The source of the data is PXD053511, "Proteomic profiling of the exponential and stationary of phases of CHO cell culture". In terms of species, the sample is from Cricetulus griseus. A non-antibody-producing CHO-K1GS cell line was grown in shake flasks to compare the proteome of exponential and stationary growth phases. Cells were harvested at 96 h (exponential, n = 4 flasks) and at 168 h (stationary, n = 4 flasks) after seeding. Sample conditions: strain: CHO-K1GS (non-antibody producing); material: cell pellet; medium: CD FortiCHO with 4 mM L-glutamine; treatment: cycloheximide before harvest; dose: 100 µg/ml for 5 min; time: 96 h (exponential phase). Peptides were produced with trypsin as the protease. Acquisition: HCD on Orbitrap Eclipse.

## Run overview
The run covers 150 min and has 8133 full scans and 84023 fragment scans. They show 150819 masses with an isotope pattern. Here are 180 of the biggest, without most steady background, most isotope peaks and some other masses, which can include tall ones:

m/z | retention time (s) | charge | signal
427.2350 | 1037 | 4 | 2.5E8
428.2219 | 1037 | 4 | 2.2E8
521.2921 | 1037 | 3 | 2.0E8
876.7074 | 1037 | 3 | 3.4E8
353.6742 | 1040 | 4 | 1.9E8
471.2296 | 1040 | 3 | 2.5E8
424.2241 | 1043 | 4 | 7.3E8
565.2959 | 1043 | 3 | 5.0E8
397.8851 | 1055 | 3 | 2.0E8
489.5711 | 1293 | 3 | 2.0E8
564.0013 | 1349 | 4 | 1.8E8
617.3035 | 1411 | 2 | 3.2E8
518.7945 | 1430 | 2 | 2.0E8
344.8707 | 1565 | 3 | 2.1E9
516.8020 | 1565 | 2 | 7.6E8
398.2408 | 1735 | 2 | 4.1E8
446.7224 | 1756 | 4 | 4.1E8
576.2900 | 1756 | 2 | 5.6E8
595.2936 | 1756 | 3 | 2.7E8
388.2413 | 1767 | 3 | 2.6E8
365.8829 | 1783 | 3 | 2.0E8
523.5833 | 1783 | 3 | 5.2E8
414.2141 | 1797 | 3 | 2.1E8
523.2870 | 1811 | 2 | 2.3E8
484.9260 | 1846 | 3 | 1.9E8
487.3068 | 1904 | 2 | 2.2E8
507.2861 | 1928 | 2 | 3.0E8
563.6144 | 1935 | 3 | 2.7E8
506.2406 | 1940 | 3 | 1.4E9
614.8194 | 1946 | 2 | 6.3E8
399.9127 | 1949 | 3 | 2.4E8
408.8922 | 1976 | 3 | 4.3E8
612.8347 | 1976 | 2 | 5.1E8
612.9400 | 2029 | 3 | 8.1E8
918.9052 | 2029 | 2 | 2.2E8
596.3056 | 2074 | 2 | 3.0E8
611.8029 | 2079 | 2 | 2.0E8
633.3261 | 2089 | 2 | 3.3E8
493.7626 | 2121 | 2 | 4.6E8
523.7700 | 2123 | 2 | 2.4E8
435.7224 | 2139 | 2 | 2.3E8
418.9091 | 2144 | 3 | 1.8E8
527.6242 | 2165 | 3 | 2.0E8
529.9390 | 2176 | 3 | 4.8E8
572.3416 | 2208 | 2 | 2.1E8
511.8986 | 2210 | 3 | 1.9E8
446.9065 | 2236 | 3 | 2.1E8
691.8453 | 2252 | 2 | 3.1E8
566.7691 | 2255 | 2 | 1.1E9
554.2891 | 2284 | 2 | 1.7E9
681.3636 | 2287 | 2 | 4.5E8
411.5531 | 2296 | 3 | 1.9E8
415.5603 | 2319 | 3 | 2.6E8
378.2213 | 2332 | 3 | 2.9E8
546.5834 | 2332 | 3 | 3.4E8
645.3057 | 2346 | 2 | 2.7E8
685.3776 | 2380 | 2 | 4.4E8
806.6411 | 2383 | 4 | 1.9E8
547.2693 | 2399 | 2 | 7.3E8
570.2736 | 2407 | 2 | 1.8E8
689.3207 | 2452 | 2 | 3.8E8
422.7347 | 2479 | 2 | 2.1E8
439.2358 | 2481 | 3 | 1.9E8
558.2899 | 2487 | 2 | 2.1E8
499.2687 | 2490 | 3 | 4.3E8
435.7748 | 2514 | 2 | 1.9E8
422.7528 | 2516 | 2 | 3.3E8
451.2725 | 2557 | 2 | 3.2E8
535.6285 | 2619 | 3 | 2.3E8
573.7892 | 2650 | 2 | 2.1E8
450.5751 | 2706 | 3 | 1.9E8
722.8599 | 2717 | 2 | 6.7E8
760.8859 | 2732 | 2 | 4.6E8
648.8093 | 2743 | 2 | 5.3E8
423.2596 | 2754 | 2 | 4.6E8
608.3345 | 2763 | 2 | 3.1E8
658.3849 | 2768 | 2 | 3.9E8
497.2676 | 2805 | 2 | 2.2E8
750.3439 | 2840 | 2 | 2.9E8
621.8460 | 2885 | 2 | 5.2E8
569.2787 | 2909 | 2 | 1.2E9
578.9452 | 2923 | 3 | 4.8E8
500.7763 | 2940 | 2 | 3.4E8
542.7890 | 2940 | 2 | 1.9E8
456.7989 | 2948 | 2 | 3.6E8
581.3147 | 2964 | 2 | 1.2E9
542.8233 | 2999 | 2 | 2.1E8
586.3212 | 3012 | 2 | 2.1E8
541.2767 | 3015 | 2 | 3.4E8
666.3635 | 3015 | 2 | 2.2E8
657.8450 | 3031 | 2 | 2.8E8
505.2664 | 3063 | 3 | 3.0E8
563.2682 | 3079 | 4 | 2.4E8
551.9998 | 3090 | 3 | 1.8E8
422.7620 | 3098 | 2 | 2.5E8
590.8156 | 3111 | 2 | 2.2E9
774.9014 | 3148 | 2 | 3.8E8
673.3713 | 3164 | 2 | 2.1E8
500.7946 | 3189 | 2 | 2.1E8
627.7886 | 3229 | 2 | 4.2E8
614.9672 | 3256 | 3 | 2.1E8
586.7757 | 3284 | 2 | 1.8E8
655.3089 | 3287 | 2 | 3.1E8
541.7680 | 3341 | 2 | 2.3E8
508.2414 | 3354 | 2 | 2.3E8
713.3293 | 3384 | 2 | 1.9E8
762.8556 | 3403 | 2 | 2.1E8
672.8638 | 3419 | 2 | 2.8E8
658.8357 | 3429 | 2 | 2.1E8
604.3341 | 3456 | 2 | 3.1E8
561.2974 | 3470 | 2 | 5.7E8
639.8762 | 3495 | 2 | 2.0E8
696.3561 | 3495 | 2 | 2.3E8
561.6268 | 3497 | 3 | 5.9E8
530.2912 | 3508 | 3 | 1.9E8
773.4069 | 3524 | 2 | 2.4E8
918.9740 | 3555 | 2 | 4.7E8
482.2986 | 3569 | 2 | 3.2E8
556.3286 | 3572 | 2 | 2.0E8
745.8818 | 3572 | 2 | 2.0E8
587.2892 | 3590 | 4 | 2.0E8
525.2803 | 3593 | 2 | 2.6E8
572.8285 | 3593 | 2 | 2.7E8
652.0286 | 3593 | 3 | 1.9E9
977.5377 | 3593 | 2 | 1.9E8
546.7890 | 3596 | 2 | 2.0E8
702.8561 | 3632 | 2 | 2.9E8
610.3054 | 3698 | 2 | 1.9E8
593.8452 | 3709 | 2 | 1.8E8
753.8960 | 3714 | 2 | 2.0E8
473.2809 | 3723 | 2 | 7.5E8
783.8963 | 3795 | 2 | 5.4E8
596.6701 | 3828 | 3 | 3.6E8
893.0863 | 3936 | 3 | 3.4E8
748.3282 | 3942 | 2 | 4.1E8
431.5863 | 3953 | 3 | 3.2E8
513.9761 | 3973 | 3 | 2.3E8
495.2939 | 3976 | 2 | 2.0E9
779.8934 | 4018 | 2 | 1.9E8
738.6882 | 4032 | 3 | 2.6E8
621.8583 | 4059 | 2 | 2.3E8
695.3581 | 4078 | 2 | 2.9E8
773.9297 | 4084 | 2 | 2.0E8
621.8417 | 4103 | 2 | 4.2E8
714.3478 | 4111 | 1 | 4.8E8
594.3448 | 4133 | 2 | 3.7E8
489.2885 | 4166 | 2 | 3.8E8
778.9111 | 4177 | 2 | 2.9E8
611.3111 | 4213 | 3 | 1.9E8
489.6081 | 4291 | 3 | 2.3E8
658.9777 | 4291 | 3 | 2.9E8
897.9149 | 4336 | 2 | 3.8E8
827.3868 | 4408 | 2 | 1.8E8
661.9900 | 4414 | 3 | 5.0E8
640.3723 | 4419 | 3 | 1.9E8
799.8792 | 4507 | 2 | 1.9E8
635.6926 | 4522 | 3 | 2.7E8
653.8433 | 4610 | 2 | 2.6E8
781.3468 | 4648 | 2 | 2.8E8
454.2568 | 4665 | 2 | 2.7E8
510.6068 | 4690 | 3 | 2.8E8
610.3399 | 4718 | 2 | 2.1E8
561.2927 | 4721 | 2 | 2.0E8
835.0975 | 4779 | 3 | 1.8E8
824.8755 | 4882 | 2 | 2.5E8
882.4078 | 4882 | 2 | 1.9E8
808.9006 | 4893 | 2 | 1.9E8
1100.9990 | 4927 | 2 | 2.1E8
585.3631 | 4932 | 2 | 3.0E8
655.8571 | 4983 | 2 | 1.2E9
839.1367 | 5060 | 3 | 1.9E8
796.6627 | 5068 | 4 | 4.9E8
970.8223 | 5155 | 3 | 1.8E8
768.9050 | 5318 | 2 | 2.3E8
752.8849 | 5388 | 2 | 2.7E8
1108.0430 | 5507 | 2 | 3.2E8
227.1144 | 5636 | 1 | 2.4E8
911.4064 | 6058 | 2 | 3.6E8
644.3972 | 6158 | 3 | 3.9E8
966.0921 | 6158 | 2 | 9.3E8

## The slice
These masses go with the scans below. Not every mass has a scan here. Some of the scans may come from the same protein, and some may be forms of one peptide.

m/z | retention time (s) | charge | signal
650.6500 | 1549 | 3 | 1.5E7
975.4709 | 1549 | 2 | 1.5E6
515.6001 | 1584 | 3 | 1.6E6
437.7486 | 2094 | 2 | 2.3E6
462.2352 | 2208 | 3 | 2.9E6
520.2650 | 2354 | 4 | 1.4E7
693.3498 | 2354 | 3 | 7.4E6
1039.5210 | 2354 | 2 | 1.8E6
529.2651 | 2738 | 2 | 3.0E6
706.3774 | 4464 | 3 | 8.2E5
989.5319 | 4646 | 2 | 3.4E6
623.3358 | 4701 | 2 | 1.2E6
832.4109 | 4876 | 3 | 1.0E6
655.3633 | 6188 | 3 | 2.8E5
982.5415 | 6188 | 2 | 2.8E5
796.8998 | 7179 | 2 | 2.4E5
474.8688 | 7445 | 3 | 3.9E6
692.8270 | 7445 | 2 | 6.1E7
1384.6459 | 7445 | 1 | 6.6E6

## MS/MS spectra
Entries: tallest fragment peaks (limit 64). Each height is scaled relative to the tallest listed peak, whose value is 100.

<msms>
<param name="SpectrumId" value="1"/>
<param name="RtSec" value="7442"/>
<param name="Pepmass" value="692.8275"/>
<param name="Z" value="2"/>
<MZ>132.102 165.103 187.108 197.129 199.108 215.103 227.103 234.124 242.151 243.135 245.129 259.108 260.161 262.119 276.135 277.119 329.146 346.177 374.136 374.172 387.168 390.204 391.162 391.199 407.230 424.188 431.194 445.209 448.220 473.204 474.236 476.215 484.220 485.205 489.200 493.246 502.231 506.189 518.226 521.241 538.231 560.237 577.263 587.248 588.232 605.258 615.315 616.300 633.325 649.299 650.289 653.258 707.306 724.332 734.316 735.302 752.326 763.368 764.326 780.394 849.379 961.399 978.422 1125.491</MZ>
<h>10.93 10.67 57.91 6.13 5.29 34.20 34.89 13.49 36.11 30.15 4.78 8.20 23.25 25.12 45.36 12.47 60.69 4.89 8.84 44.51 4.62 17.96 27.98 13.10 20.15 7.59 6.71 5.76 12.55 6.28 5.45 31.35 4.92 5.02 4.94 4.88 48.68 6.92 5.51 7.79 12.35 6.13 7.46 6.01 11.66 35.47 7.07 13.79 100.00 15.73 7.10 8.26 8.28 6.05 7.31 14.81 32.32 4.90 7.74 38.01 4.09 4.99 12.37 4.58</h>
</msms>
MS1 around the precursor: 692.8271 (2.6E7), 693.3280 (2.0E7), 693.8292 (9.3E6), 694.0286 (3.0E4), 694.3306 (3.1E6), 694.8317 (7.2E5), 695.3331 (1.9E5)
Candidate peptides:
1) DVNFEFPEFQL 0.99
Ion assignments:
y1 132.102
a2 187.108
int PE-CO 199.108
b2 215.103
int PE 227.103
int NF-CO 234.124
y2-H2O 242.151
y2-NH3 243.135
int FP 245.129
int FE-H2O 259.108
y2 260.161
int NF 262.119
int FQ 276.135
int FE 277.119
b3 329.146
int EFP 374.172
y3-NH3 390.204
int NFE 391.162
y3 407.230
int FEF 424.188
a4 448.220
b4 476.215
int PEFQ 502.231
int FEFP 521.241
int NFEF 538.231
a5 577.263
b5-H2O 587.248
b5-NH3 588.232
b5 605.258
y5-H2O 615.315
y5-NH3 616.300
y5 633.325
a6 724.332
b6-H2O 734.316
b6-NH3 735.302
b6 752.326
y6-NH3 763.368
y6 780.394
b7 849.379
b8-NH3 961.399
b8 978.422
b9 1125.491

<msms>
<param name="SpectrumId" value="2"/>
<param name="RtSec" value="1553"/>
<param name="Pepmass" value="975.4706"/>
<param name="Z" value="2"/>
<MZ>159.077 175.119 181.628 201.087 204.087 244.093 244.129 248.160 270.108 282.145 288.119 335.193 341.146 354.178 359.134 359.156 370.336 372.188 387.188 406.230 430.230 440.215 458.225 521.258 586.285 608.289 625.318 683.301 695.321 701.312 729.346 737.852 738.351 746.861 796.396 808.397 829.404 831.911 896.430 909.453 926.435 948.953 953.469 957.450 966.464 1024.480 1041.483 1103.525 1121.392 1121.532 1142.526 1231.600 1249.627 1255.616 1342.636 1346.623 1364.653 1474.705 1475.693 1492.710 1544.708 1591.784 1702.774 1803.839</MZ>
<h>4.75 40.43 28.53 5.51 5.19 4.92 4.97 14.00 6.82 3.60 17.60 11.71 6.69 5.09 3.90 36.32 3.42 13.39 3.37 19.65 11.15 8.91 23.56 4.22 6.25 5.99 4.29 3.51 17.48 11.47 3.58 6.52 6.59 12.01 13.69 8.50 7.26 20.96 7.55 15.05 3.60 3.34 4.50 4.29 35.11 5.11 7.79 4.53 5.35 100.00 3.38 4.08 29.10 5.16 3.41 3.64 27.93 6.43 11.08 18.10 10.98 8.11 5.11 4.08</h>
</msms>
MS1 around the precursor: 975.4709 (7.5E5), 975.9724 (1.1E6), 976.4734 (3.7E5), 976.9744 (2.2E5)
Candidate peptides:
1) ASEAVQDKPDTLSSDASTK 0.99
Ion assignments:
b2 159.077
int EA 201.087
int QD 244.093
int DK 244.129
y2 248.160
b3-H2O 270.108
b3 288.119
y3 335.193
b4-H2O 341.146
b4 359.156
int QDK 372.188
int SEAV 387.188
y4 406.230
a5 430.230
b5-H2O 440.215
b5 458.225
y5 521.258
b6 586.285
y6 608.289
y12^2+ 625.318
b7-H2O 683.301
y7 695.321
b7 701.312
y14-H2O^2+ 737.852
y14-NH3^2+ 738.351
y14^2+ 746.861
y15^2+ 796.396
b8 829.404
y16^2+ 831.911
y17^2+ 896.430
y9 909.453
p-H2O^2+ 966.464
y10 1024.480
b10 1041.483
y11-H2O 1103.525
y11 1121.532
b11 1142.526
y12 1249.627
b12 1255.616
y13 1364.653
y14-H2O 1474.705
y14-NH3 1475.693
y14 1492.710
b15 1544.708
y15 1591.784
b17 1702.774
b18 1803.839

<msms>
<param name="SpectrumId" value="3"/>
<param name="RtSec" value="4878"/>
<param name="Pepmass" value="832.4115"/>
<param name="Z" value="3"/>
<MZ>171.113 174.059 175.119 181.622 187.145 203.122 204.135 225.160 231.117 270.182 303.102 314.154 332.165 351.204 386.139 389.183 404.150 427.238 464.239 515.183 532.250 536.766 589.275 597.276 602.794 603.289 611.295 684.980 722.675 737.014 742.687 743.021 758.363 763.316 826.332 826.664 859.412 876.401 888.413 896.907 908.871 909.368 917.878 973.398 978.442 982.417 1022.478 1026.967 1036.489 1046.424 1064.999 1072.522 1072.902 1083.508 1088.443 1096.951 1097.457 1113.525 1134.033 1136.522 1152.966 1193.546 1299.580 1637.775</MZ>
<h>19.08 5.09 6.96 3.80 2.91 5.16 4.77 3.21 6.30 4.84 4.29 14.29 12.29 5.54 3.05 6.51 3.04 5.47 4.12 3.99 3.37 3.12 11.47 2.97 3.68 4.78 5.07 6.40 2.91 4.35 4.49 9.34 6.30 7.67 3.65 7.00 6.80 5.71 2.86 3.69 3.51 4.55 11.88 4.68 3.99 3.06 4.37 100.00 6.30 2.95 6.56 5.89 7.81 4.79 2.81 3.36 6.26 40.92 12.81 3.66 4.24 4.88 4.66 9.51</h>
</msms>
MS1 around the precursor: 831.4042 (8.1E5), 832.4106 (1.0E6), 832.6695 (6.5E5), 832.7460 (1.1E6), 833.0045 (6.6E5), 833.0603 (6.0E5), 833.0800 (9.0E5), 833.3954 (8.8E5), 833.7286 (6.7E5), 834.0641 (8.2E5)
Candidate peptides:
1) AVVPGPAEHPLQYNYTFWYSR 0.99
Ion assignments:
b2 171.113
y1 175.119
b3 270.182
int VPGP 351.204
int PAEHP 532.250
int PGPAEH 589.275
y4 611.295
y18^3+ 742.687
y18^3+ isotope 743.021
y5 758.363
y6 859.412
y7 1022.478
y16^2+ 1036.489
y17^2+ 1064.999
y18^2+ 1113.525
y8 1136.522
y9 1299.580
y12 1637.775

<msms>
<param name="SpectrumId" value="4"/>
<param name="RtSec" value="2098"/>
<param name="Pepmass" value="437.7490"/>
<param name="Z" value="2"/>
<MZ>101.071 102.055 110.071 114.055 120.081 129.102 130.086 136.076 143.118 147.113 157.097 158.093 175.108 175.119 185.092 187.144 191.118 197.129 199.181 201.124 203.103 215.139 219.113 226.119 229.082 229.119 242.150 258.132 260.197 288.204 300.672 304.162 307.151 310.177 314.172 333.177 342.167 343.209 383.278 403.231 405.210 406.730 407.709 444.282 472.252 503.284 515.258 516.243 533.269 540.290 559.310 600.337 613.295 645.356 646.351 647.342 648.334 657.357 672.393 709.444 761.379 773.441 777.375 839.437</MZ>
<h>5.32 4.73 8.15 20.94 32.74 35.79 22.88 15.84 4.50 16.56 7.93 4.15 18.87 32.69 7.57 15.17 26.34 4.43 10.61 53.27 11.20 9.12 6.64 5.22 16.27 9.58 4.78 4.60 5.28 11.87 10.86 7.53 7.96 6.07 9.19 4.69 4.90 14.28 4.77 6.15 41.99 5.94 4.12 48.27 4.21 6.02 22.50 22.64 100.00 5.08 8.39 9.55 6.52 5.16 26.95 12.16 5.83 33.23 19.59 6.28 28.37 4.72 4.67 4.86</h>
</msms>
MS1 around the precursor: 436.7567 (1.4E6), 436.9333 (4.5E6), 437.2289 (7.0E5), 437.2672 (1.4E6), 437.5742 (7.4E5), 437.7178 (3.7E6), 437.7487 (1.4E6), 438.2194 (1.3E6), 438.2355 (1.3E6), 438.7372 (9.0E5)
Candidate peptides:
1) TTLDPSLK 0.99
Ion assignments:
y1-H2O 129.102
y1-NH3 130.086
y1 147.113
a2 175.108
b2-H2O 185.092
b2 203.103
y2 260.197
y4 444.282
y5 559.310
y6 672.393
y7 773.441
Likely interfering peptide: AFGPGIEGK, charge 2, m/z 438.24; its peaks: b2 219.113, y3 333.177, y5 503.284, y6 600.337, y7 657.357

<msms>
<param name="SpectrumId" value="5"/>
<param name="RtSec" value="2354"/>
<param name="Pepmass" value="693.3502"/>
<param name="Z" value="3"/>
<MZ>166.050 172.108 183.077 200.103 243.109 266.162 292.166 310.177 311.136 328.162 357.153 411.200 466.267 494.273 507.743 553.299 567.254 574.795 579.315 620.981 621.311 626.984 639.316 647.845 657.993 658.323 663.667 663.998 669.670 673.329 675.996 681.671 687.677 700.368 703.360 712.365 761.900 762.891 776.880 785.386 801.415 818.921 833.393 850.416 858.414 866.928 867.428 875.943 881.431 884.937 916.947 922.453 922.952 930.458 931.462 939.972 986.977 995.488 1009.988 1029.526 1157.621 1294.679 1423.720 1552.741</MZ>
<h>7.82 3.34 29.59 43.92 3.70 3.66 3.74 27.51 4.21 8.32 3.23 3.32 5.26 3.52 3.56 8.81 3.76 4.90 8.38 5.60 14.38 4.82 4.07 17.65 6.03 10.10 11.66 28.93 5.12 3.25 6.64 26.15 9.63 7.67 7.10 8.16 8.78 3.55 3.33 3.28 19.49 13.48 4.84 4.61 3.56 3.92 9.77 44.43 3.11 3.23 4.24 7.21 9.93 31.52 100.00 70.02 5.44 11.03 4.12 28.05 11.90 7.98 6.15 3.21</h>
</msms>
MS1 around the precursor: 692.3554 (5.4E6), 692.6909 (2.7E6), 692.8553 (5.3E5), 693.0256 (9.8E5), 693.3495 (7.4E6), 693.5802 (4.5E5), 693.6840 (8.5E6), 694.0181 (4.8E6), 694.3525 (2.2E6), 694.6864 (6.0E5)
Candidate peptides:
1) AQQNNVEHKVETFSGVYK 0.99
Ion assignments:
a2 172.108
b2-NH3 183.077
b2 200.103
int QN 243.109
int HK 266.162
y2-H2O 292.166
y2 310.177
b3-NH3 311.136
b3 328.162
int QNN 357.153
y4 466.267
int VEHK 494.273
y5 553.299
b10^2+ 574.795
y10^2+ 579.315
y16^3+ 626.984
b11^2+ 639.316
y11^2+ 647.845
y17^3+ 669.670
p-NH3^3+ 687.677
y6 700.368
y12-H2O^2+ 703.360
y12^2+ 712.365
y13^2+ 761.900
y7 801.415
y14^2+ 818.921
y15-NH3^2+ 867.428
y15^2+ 875.943
b16^2+ 884.937
y8 930.458
y16-NH3^2+ 931.462
y16^2+ 939.972
y17-NH3^2+ 995.488
y9 1029.526
y10 1157.621
y11 1294.679
y12 1423.720

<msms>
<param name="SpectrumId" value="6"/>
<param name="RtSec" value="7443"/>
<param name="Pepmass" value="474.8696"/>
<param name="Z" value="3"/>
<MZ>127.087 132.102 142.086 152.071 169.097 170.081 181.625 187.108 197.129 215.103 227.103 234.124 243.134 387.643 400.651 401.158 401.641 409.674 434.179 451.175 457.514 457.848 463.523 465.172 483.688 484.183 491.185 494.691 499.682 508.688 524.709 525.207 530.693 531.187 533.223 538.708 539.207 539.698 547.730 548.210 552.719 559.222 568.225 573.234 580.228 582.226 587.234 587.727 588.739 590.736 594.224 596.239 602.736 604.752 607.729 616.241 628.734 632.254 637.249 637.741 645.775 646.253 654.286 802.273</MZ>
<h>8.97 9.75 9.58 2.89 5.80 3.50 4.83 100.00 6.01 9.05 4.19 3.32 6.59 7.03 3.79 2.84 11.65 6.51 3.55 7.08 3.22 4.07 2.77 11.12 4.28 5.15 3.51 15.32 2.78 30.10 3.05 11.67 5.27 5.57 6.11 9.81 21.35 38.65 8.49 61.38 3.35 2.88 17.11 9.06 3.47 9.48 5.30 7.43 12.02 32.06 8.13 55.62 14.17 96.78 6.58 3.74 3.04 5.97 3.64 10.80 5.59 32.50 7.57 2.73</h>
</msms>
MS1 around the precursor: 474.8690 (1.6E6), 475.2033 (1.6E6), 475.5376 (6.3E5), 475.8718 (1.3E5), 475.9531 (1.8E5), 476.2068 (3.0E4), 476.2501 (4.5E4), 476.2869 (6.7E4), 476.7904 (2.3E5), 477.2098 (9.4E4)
Candidate peptides: unassigned

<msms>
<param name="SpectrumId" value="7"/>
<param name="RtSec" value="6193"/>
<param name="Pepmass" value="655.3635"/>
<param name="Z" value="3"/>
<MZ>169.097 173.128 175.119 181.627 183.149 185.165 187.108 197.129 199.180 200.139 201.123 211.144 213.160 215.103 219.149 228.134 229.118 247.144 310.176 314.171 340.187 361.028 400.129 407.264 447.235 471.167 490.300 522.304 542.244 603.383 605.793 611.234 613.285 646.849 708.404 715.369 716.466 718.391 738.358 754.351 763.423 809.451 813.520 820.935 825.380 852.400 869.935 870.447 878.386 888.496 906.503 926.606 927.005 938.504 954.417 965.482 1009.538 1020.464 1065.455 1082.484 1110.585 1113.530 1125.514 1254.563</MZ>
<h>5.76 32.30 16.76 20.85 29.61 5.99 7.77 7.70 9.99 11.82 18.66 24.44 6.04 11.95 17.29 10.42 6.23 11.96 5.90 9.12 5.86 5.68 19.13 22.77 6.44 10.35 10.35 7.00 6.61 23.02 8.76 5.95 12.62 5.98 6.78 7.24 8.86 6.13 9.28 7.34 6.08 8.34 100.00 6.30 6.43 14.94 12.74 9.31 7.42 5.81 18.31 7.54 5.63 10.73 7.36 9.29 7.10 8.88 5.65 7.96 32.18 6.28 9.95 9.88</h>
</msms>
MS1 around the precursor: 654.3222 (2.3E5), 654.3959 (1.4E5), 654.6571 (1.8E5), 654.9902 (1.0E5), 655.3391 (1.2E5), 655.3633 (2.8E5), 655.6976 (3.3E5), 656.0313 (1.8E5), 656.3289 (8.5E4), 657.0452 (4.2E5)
Candidate peptides:
1) VFDSSSLSSQIPLLTTIR 0.90
Ion assignments:
y1 175.119
a2 219.149
b2 247.144
y7^2+ 407.264
y4 490.300
y5 603.383
y6 716.466
y7 813.520
y8 926.606
b10-H2O 1020.464

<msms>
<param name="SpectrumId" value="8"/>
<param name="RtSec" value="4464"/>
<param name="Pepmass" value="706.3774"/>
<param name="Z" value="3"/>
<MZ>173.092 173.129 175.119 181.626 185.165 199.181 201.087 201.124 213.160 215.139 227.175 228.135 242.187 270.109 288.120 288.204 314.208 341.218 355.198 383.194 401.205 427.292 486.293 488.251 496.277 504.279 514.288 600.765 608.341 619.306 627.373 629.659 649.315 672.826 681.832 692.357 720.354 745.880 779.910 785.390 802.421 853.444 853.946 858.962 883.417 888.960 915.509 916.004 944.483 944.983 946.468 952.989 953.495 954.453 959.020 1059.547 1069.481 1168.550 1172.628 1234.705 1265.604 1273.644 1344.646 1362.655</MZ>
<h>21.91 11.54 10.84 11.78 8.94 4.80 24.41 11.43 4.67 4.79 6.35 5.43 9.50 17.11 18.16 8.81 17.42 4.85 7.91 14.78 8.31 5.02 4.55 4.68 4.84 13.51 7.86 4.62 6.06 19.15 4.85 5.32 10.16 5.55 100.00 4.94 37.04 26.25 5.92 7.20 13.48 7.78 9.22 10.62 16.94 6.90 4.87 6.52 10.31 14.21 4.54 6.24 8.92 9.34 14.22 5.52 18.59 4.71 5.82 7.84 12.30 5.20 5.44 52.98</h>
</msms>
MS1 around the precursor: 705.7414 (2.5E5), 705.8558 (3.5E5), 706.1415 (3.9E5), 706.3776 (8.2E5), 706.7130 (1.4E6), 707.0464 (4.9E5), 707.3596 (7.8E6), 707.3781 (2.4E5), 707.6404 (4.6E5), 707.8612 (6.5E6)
Candidate peptides:
1) AESLLLKPPVDAYTDSELR 0.99
Ion assignments:
a2 173.092
int SL-CO 173.129
y1 175.119
int LL-CO 199.181
b2 201.087
int SL 201.124
int LL 227.175
int LK 242.187
b3-H2O 270.109
b3 288.120
y2 288.204
int SLL 314.208
b4-H2O 383.194
b4 401.205
int SLLL 427.292
a5 486.293
b5-H2O 496.277
y4 504.279
b5 514.288
y5 619.306
b6 627.373
y12-H2O^2+ 672.826
y12^2+ 681.832
y6 720.354
y13^2+ 745.880
y14^2+ 802.421
y15^2+ 858.962
y7 883.417
y16^2+ 915.509
y16^2+ isotope 916.004
y8 954.453
y17^2+ 959.020
y9 1069.481
y10 1168.550
b12 1234.705
y11 1265.604
y12-H2O 1344.646
y12 1362.655

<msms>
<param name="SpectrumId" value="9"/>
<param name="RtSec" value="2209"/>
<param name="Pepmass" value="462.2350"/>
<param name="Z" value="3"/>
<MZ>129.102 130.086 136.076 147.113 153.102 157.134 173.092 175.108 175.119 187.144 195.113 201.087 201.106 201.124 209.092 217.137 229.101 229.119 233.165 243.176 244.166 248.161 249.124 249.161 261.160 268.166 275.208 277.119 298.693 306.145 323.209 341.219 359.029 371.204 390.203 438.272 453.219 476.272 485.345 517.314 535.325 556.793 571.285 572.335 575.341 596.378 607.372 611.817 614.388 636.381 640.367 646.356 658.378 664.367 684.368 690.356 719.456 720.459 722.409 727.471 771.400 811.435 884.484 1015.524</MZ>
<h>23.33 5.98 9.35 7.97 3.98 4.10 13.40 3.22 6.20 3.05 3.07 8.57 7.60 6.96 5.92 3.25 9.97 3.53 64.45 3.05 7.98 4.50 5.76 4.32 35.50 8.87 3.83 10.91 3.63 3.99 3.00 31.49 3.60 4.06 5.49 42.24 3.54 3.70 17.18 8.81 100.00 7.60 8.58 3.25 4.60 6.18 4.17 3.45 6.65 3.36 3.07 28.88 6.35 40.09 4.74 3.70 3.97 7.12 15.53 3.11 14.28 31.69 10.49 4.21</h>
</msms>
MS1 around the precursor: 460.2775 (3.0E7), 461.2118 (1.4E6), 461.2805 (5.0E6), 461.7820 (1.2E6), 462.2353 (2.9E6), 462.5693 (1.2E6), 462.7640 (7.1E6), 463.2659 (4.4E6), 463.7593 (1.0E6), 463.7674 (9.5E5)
Candidate peptides:
1) GSQPMISLAEHSK 0.90
Ion assignments:
y1-H2O 129.102
y1-NH3 130.086
y1 147.113
y3 371.204
y10^2+ 556.793
y5 571.285
y11-H2O^2+ 611.817
y6 684.368
y7 771.400
y8 884.484
y9 1015.524
Likely interfering peptide: IFEPPPPK, charge 2, m/z 462.76; its peaks: y2 244.166, b2 261.160, y3 341.219, b3 390.203, y4 438.272, y5 535.325, y6 664.367, y7 811.435

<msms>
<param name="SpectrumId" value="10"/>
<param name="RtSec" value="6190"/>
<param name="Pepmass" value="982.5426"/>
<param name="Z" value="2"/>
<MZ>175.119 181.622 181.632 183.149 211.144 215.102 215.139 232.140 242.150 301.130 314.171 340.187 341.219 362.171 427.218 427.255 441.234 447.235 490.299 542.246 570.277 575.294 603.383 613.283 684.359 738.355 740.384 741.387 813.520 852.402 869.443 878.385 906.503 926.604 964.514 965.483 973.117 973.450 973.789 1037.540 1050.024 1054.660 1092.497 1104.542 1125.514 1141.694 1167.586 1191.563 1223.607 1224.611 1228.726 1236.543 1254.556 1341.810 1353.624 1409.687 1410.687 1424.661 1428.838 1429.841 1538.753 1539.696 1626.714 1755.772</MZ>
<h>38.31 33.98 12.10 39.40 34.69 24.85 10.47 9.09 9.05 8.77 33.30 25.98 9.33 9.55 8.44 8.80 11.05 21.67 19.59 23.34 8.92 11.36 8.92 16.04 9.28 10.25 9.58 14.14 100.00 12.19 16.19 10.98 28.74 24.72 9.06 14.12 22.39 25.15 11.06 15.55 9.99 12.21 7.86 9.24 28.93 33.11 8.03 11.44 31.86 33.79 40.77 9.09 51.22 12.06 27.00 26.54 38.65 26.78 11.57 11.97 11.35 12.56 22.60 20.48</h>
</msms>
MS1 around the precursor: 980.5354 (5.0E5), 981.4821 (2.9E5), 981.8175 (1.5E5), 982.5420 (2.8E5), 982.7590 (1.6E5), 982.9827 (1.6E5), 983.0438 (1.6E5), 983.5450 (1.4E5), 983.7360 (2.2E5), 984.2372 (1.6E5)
The same neutral mass as scan 7, at another charge and at about the same time. The peaks in common include that scan's y1, y4, y5, y7 and y8.
Candidate peptides:
1) VFDSSSLSSQIPLLTTIR 0.98
Ion assignments:
y1 175.119
b3 362.171
y4 490.299
y5 603.383
y7 813.520
y8 926.604
y9 1054.660
y10 1141.694
y11 1228.726
y12 1341.810
y13 1428.838
y13 isotope 1429.841

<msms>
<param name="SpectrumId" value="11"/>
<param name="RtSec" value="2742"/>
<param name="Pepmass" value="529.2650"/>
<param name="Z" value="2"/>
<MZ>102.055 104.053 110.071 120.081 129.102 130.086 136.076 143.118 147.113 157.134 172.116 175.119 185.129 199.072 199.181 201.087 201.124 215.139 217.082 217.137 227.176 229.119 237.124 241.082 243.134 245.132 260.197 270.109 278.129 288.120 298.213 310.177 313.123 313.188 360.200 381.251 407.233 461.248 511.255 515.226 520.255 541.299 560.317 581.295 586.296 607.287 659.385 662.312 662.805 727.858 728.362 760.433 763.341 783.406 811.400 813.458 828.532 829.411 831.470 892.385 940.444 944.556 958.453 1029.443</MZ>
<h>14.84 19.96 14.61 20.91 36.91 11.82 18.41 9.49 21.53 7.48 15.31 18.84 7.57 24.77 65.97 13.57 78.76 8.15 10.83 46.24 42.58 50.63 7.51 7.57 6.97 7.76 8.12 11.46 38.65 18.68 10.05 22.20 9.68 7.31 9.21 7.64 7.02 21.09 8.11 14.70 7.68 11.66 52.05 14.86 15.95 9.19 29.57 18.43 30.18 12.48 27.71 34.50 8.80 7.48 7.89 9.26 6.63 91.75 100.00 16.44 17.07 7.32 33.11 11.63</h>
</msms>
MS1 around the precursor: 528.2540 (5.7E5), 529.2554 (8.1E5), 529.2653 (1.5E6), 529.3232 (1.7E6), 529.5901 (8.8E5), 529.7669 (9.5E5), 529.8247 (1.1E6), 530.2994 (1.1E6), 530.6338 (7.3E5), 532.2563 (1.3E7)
Candidate peptides:
1) VETFS(fo)GVYK 0.85
Ion assignments:
immonium E 102.055
immonium F 120.081
y1-H2O 129.102
y1-NH3 130.086
immonium Y 136.076
y1 147.113
a2 201.124
b2 229.119
y2 310.177
p-H2O^2+ 520.255
y5 581.295
y6 728.362
y7-H2O 811.400
y7 829.411
y8-H2O 940.444
y8 958.453

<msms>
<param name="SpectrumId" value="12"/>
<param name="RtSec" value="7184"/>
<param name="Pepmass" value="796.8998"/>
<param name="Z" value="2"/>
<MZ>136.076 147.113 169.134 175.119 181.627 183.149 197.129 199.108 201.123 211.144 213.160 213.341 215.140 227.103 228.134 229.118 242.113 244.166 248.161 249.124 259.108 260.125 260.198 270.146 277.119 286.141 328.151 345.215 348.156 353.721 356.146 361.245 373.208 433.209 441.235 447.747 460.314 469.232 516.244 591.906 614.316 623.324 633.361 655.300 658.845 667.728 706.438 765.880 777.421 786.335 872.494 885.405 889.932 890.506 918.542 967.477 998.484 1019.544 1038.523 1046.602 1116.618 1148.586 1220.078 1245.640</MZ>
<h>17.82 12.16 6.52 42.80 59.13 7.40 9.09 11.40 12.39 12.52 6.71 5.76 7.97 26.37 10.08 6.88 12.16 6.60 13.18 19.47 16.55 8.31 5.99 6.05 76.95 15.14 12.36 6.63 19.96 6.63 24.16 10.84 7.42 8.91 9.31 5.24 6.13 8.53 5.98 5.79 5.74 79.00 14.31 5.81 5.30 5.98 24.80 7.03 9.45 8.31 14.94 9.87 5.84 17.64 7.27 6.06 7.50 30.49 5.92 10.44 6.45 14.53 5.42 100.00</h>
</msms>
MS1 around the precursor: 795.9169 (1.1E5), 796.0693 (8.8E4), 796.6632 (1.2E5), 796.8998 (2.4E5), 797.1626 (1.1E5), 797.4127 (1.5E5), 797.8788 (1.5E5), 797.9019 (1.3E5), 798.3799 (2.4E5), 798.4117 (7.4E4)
Candidate peptides: unassigned

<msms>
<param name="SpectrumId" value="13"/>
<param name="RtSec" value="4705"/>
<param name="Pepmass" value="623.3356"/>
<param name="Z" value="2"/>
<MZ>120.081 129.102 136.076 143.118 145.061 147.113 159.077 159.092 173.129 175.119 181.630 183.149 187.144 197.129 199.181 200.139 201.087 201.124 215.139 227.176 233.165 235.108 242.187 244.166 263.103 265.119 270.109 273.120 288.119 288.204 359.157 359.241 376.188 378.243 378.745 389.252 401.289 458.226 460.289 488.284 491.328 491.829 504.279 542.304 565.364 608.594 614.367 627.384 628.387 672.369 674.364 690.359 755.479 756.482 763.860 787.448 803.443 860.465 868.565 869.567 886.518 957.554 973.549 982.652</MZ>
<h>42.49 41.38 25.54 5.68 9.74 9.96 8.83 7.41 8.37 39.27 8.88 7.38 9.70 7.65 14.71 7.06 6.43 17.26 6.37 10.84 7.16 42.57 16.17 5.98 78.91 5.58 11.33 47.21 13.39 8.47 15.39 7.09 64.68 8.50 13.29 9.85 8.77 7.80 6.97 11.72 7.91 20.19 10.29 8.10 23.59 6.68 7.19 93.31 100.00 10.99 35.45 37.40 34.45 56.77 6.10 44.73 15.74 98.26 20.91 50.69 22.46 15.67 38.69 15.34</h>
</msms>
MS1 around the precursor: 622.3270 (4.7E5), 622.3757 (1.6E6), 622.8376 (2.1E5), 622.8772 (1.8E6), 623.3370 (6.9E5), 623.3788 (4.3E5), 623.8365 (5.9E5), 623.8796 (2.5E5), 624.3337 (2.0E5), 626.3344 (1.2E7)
Candidate peptides:
1) SGQIGLWDLTR 0.99
Ion assignments:
b2 145.061
immonium W 159.092
y1 175.119
b3 273.120
y3 389.252
y4 504.279
y9-H2O^2+ 542.304
y5 690.359
y6 803.443
y7 860.465
y8 973.549
Likely interfering peptide: DFLLKPELLR, charge 2, m/z 622.38; its peaks: b2 263.103, y2 288.204, b3 376.188, y3 401.289, y5 627.384, y6 755.479, y7 868.565

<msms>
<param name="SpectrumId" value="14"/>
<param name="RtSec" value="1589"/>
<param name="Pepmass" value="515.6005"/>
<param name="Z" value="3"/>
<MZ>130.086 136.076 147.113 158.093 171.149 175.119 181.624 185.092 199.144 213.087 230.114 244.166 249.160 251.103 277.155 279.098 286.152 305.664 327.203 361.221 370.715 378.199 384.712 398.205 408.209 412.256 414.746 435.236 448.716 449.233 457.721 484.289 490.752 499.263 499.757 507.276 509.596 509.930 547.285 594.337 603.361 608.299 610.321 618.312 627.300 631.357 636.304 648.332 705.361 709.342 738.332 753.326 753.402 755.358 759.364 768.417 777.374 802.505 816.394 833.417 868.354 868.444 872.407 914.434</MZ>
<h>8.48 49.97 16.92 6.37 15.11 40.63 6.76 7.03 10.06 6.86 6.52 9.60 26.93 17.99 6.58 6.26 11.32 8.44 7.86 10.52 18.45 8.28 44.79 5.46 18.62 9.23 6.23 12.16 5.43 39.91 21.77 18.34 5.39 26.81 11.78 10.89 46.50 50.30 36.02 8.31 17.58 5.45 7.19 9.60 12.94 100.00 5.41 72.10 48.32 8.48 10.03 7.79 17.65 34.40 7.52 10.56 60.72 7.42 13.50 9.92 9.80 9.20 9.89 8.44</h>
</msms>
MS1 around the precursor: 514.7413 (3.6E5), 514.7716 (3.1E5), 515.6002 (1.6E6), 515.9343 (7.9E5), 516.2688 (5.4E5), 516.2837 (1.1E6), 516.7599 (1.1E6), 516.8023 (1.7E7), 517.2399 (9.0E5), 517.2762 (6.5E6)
Candidate peptides:
1) RVEVFHETGESVR 0.99
Ion assignments:
y1-NH3 158.093
y1 175.119
y3 361.221
b6^2+ 384.712
y8-H2O^2+ 448.716
b7^2+ 449.233
y8^2+ 457.721
b4 484.289
b8-H2O^2+ 490.752
b8^2+ 499.757
p-H2O^3+ 509.596
p-H2O^3+ isotope 509.930
y5 547.285
a5 603.361
b11-H2O^2+ 627.300
b5 631.357
b11^2+ 636.304
y6 648.332
y7-H2O 759.364
b6 768.417
y7 777.374
y8 914.434

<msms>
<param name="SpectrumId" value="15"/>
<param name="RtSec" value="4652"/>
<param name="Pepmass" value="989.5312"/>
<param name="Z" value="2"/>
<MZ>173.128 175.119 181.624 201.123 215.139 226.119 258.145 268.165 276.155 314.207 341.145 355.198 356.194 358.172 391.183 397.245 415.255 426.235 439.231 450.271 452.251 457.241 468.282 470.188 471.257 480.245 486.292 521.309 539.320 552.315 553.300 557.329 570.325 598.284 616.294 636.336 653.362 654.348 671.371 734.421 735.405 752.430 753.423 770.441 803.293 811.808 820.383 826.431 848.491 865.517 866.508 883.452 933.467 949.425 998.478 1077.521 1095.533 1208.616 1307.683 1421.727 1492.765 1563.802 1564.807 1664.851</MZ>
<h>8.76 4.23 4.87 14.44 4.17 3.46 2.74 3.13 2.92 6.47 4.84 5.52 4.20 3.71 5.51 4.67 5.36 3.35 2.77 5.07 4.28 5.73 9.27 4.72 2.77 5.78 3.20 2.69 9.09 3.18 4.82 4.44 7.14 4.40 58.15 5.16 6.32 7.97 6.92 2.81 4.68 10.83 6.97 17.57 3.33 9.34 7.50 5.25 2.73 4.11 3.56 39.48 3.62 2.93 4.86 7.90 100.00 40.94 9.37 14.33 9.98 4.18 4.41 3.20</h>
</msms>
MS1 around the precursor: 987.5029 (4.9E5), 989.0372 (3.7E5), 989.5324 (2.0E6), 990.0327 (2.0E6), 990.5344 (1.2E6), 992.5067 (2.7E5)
Candidate peptides:
1) TVLTAANVLPDGPLPQDEK 0.99
Ion assignments:
a2 173.128
b2 201.123
int LT 215.139
int PQ 226.119
y2-H2O 258.145
int GPL 268.165
y2 276.155
b3 314.207
int PQD 341.145
int AANV 356.194
int TAAN 358.172
y3 391.183
b4-H2O 397.245
b4 415.255
b5-H2O 468.282
int PQDE 470.188
int PDGPL 480.245
b5 486.292
b6-H2O 539.320
b6 557.329
y5-H2O 598.284
y5 616.294
b7-H2O 653.362
y12^2+ 654.348
b7 671.371
b8-H2O 752.430
b8 770.441
y7 826.431
b9-H2O 865.517
y8 883.452
y9 998.478
y10-H2O 1077.521
y10 1095.533
y11 1208.616
y12 1307.683
y13 1421.727
y14 1492.765
y15 1563.802
y15 isotope 1564.807
y16 1664.851

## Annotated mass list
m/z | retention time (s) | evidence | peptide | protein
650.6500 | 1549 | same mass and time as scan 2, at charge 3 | ASEAVQDKPDTLSSDASTK | Acadvl
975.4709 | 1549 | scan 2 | ASEAVQDKPDTLSSDASTK | Acadvl
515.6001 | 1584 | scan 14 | RVEVFHETGESVR | Wdr76
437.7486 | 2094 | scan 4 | TTLDPSLK | Ccdc134
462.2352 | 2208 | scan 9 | GSQPMISLAEHSK | Wdr76
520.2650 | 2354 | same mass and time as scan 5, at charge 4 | AQQNNVEHKVETFSGVYK | Rps7
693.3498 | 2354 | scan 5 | AQQNNVEHKVETFSGVYK | Rps7
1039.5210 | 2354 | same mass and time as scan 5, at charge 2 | AQQNNVEHKVETFSGVYK | Rps7
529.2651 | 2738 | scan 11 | VETFS(fo)GVYK | Rps7
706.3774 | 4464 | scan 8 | AESLLLKPPVDAYTDSELR | Wdr76
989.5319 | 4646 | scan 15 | TVLTAANVLPDGPLPQDEK | Ccdc134
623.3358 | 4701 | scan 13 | SGQIGLWDLTR | Wdr76
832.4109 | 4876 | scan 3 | AVVPGPAEHPLQYNYTFWYSR | Eukaryotic translation initiation factor 4E type 2 (G3IEV7)
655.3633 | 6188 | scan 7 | VFDSSSLSSQIPLLTTIR | Wdr76
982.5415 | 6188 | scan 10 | VFDSSSLSSQIPLLTTIR | Wdr76
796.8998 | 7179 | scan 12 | unknown | -
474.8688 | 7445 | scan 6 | unknown | -
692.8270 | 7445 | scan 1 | DVNFEFPEFQL | Rps7
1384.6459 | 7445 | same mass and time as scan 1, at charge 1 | DVNFEFPEFQL | Rps7

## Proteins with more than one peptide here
- Scans 1, 5 and 11: 3 peptides of 40S ribosomal protein S7 (Rps7, A0A3L7HDQ3). These scans cover residues 161-178 and 184-194 of its 194 residues.
- Scans 4 and 15: 2 peptides of Coiled-coil domain containing 134 (Ccdc134, A0A8C2MJE0). These scans cover residues 26-33 and 82-100 of its 229 residues.
- Scans 7, 8, 9, 10, 13 and 14: 5 peptides of WD repeat-containing protein 76 (Wdr76, A0A9J7G8W8). These scans cover residues 107-125, 335-345, 482-494, 520-537 and 571-583 of its 624 residues.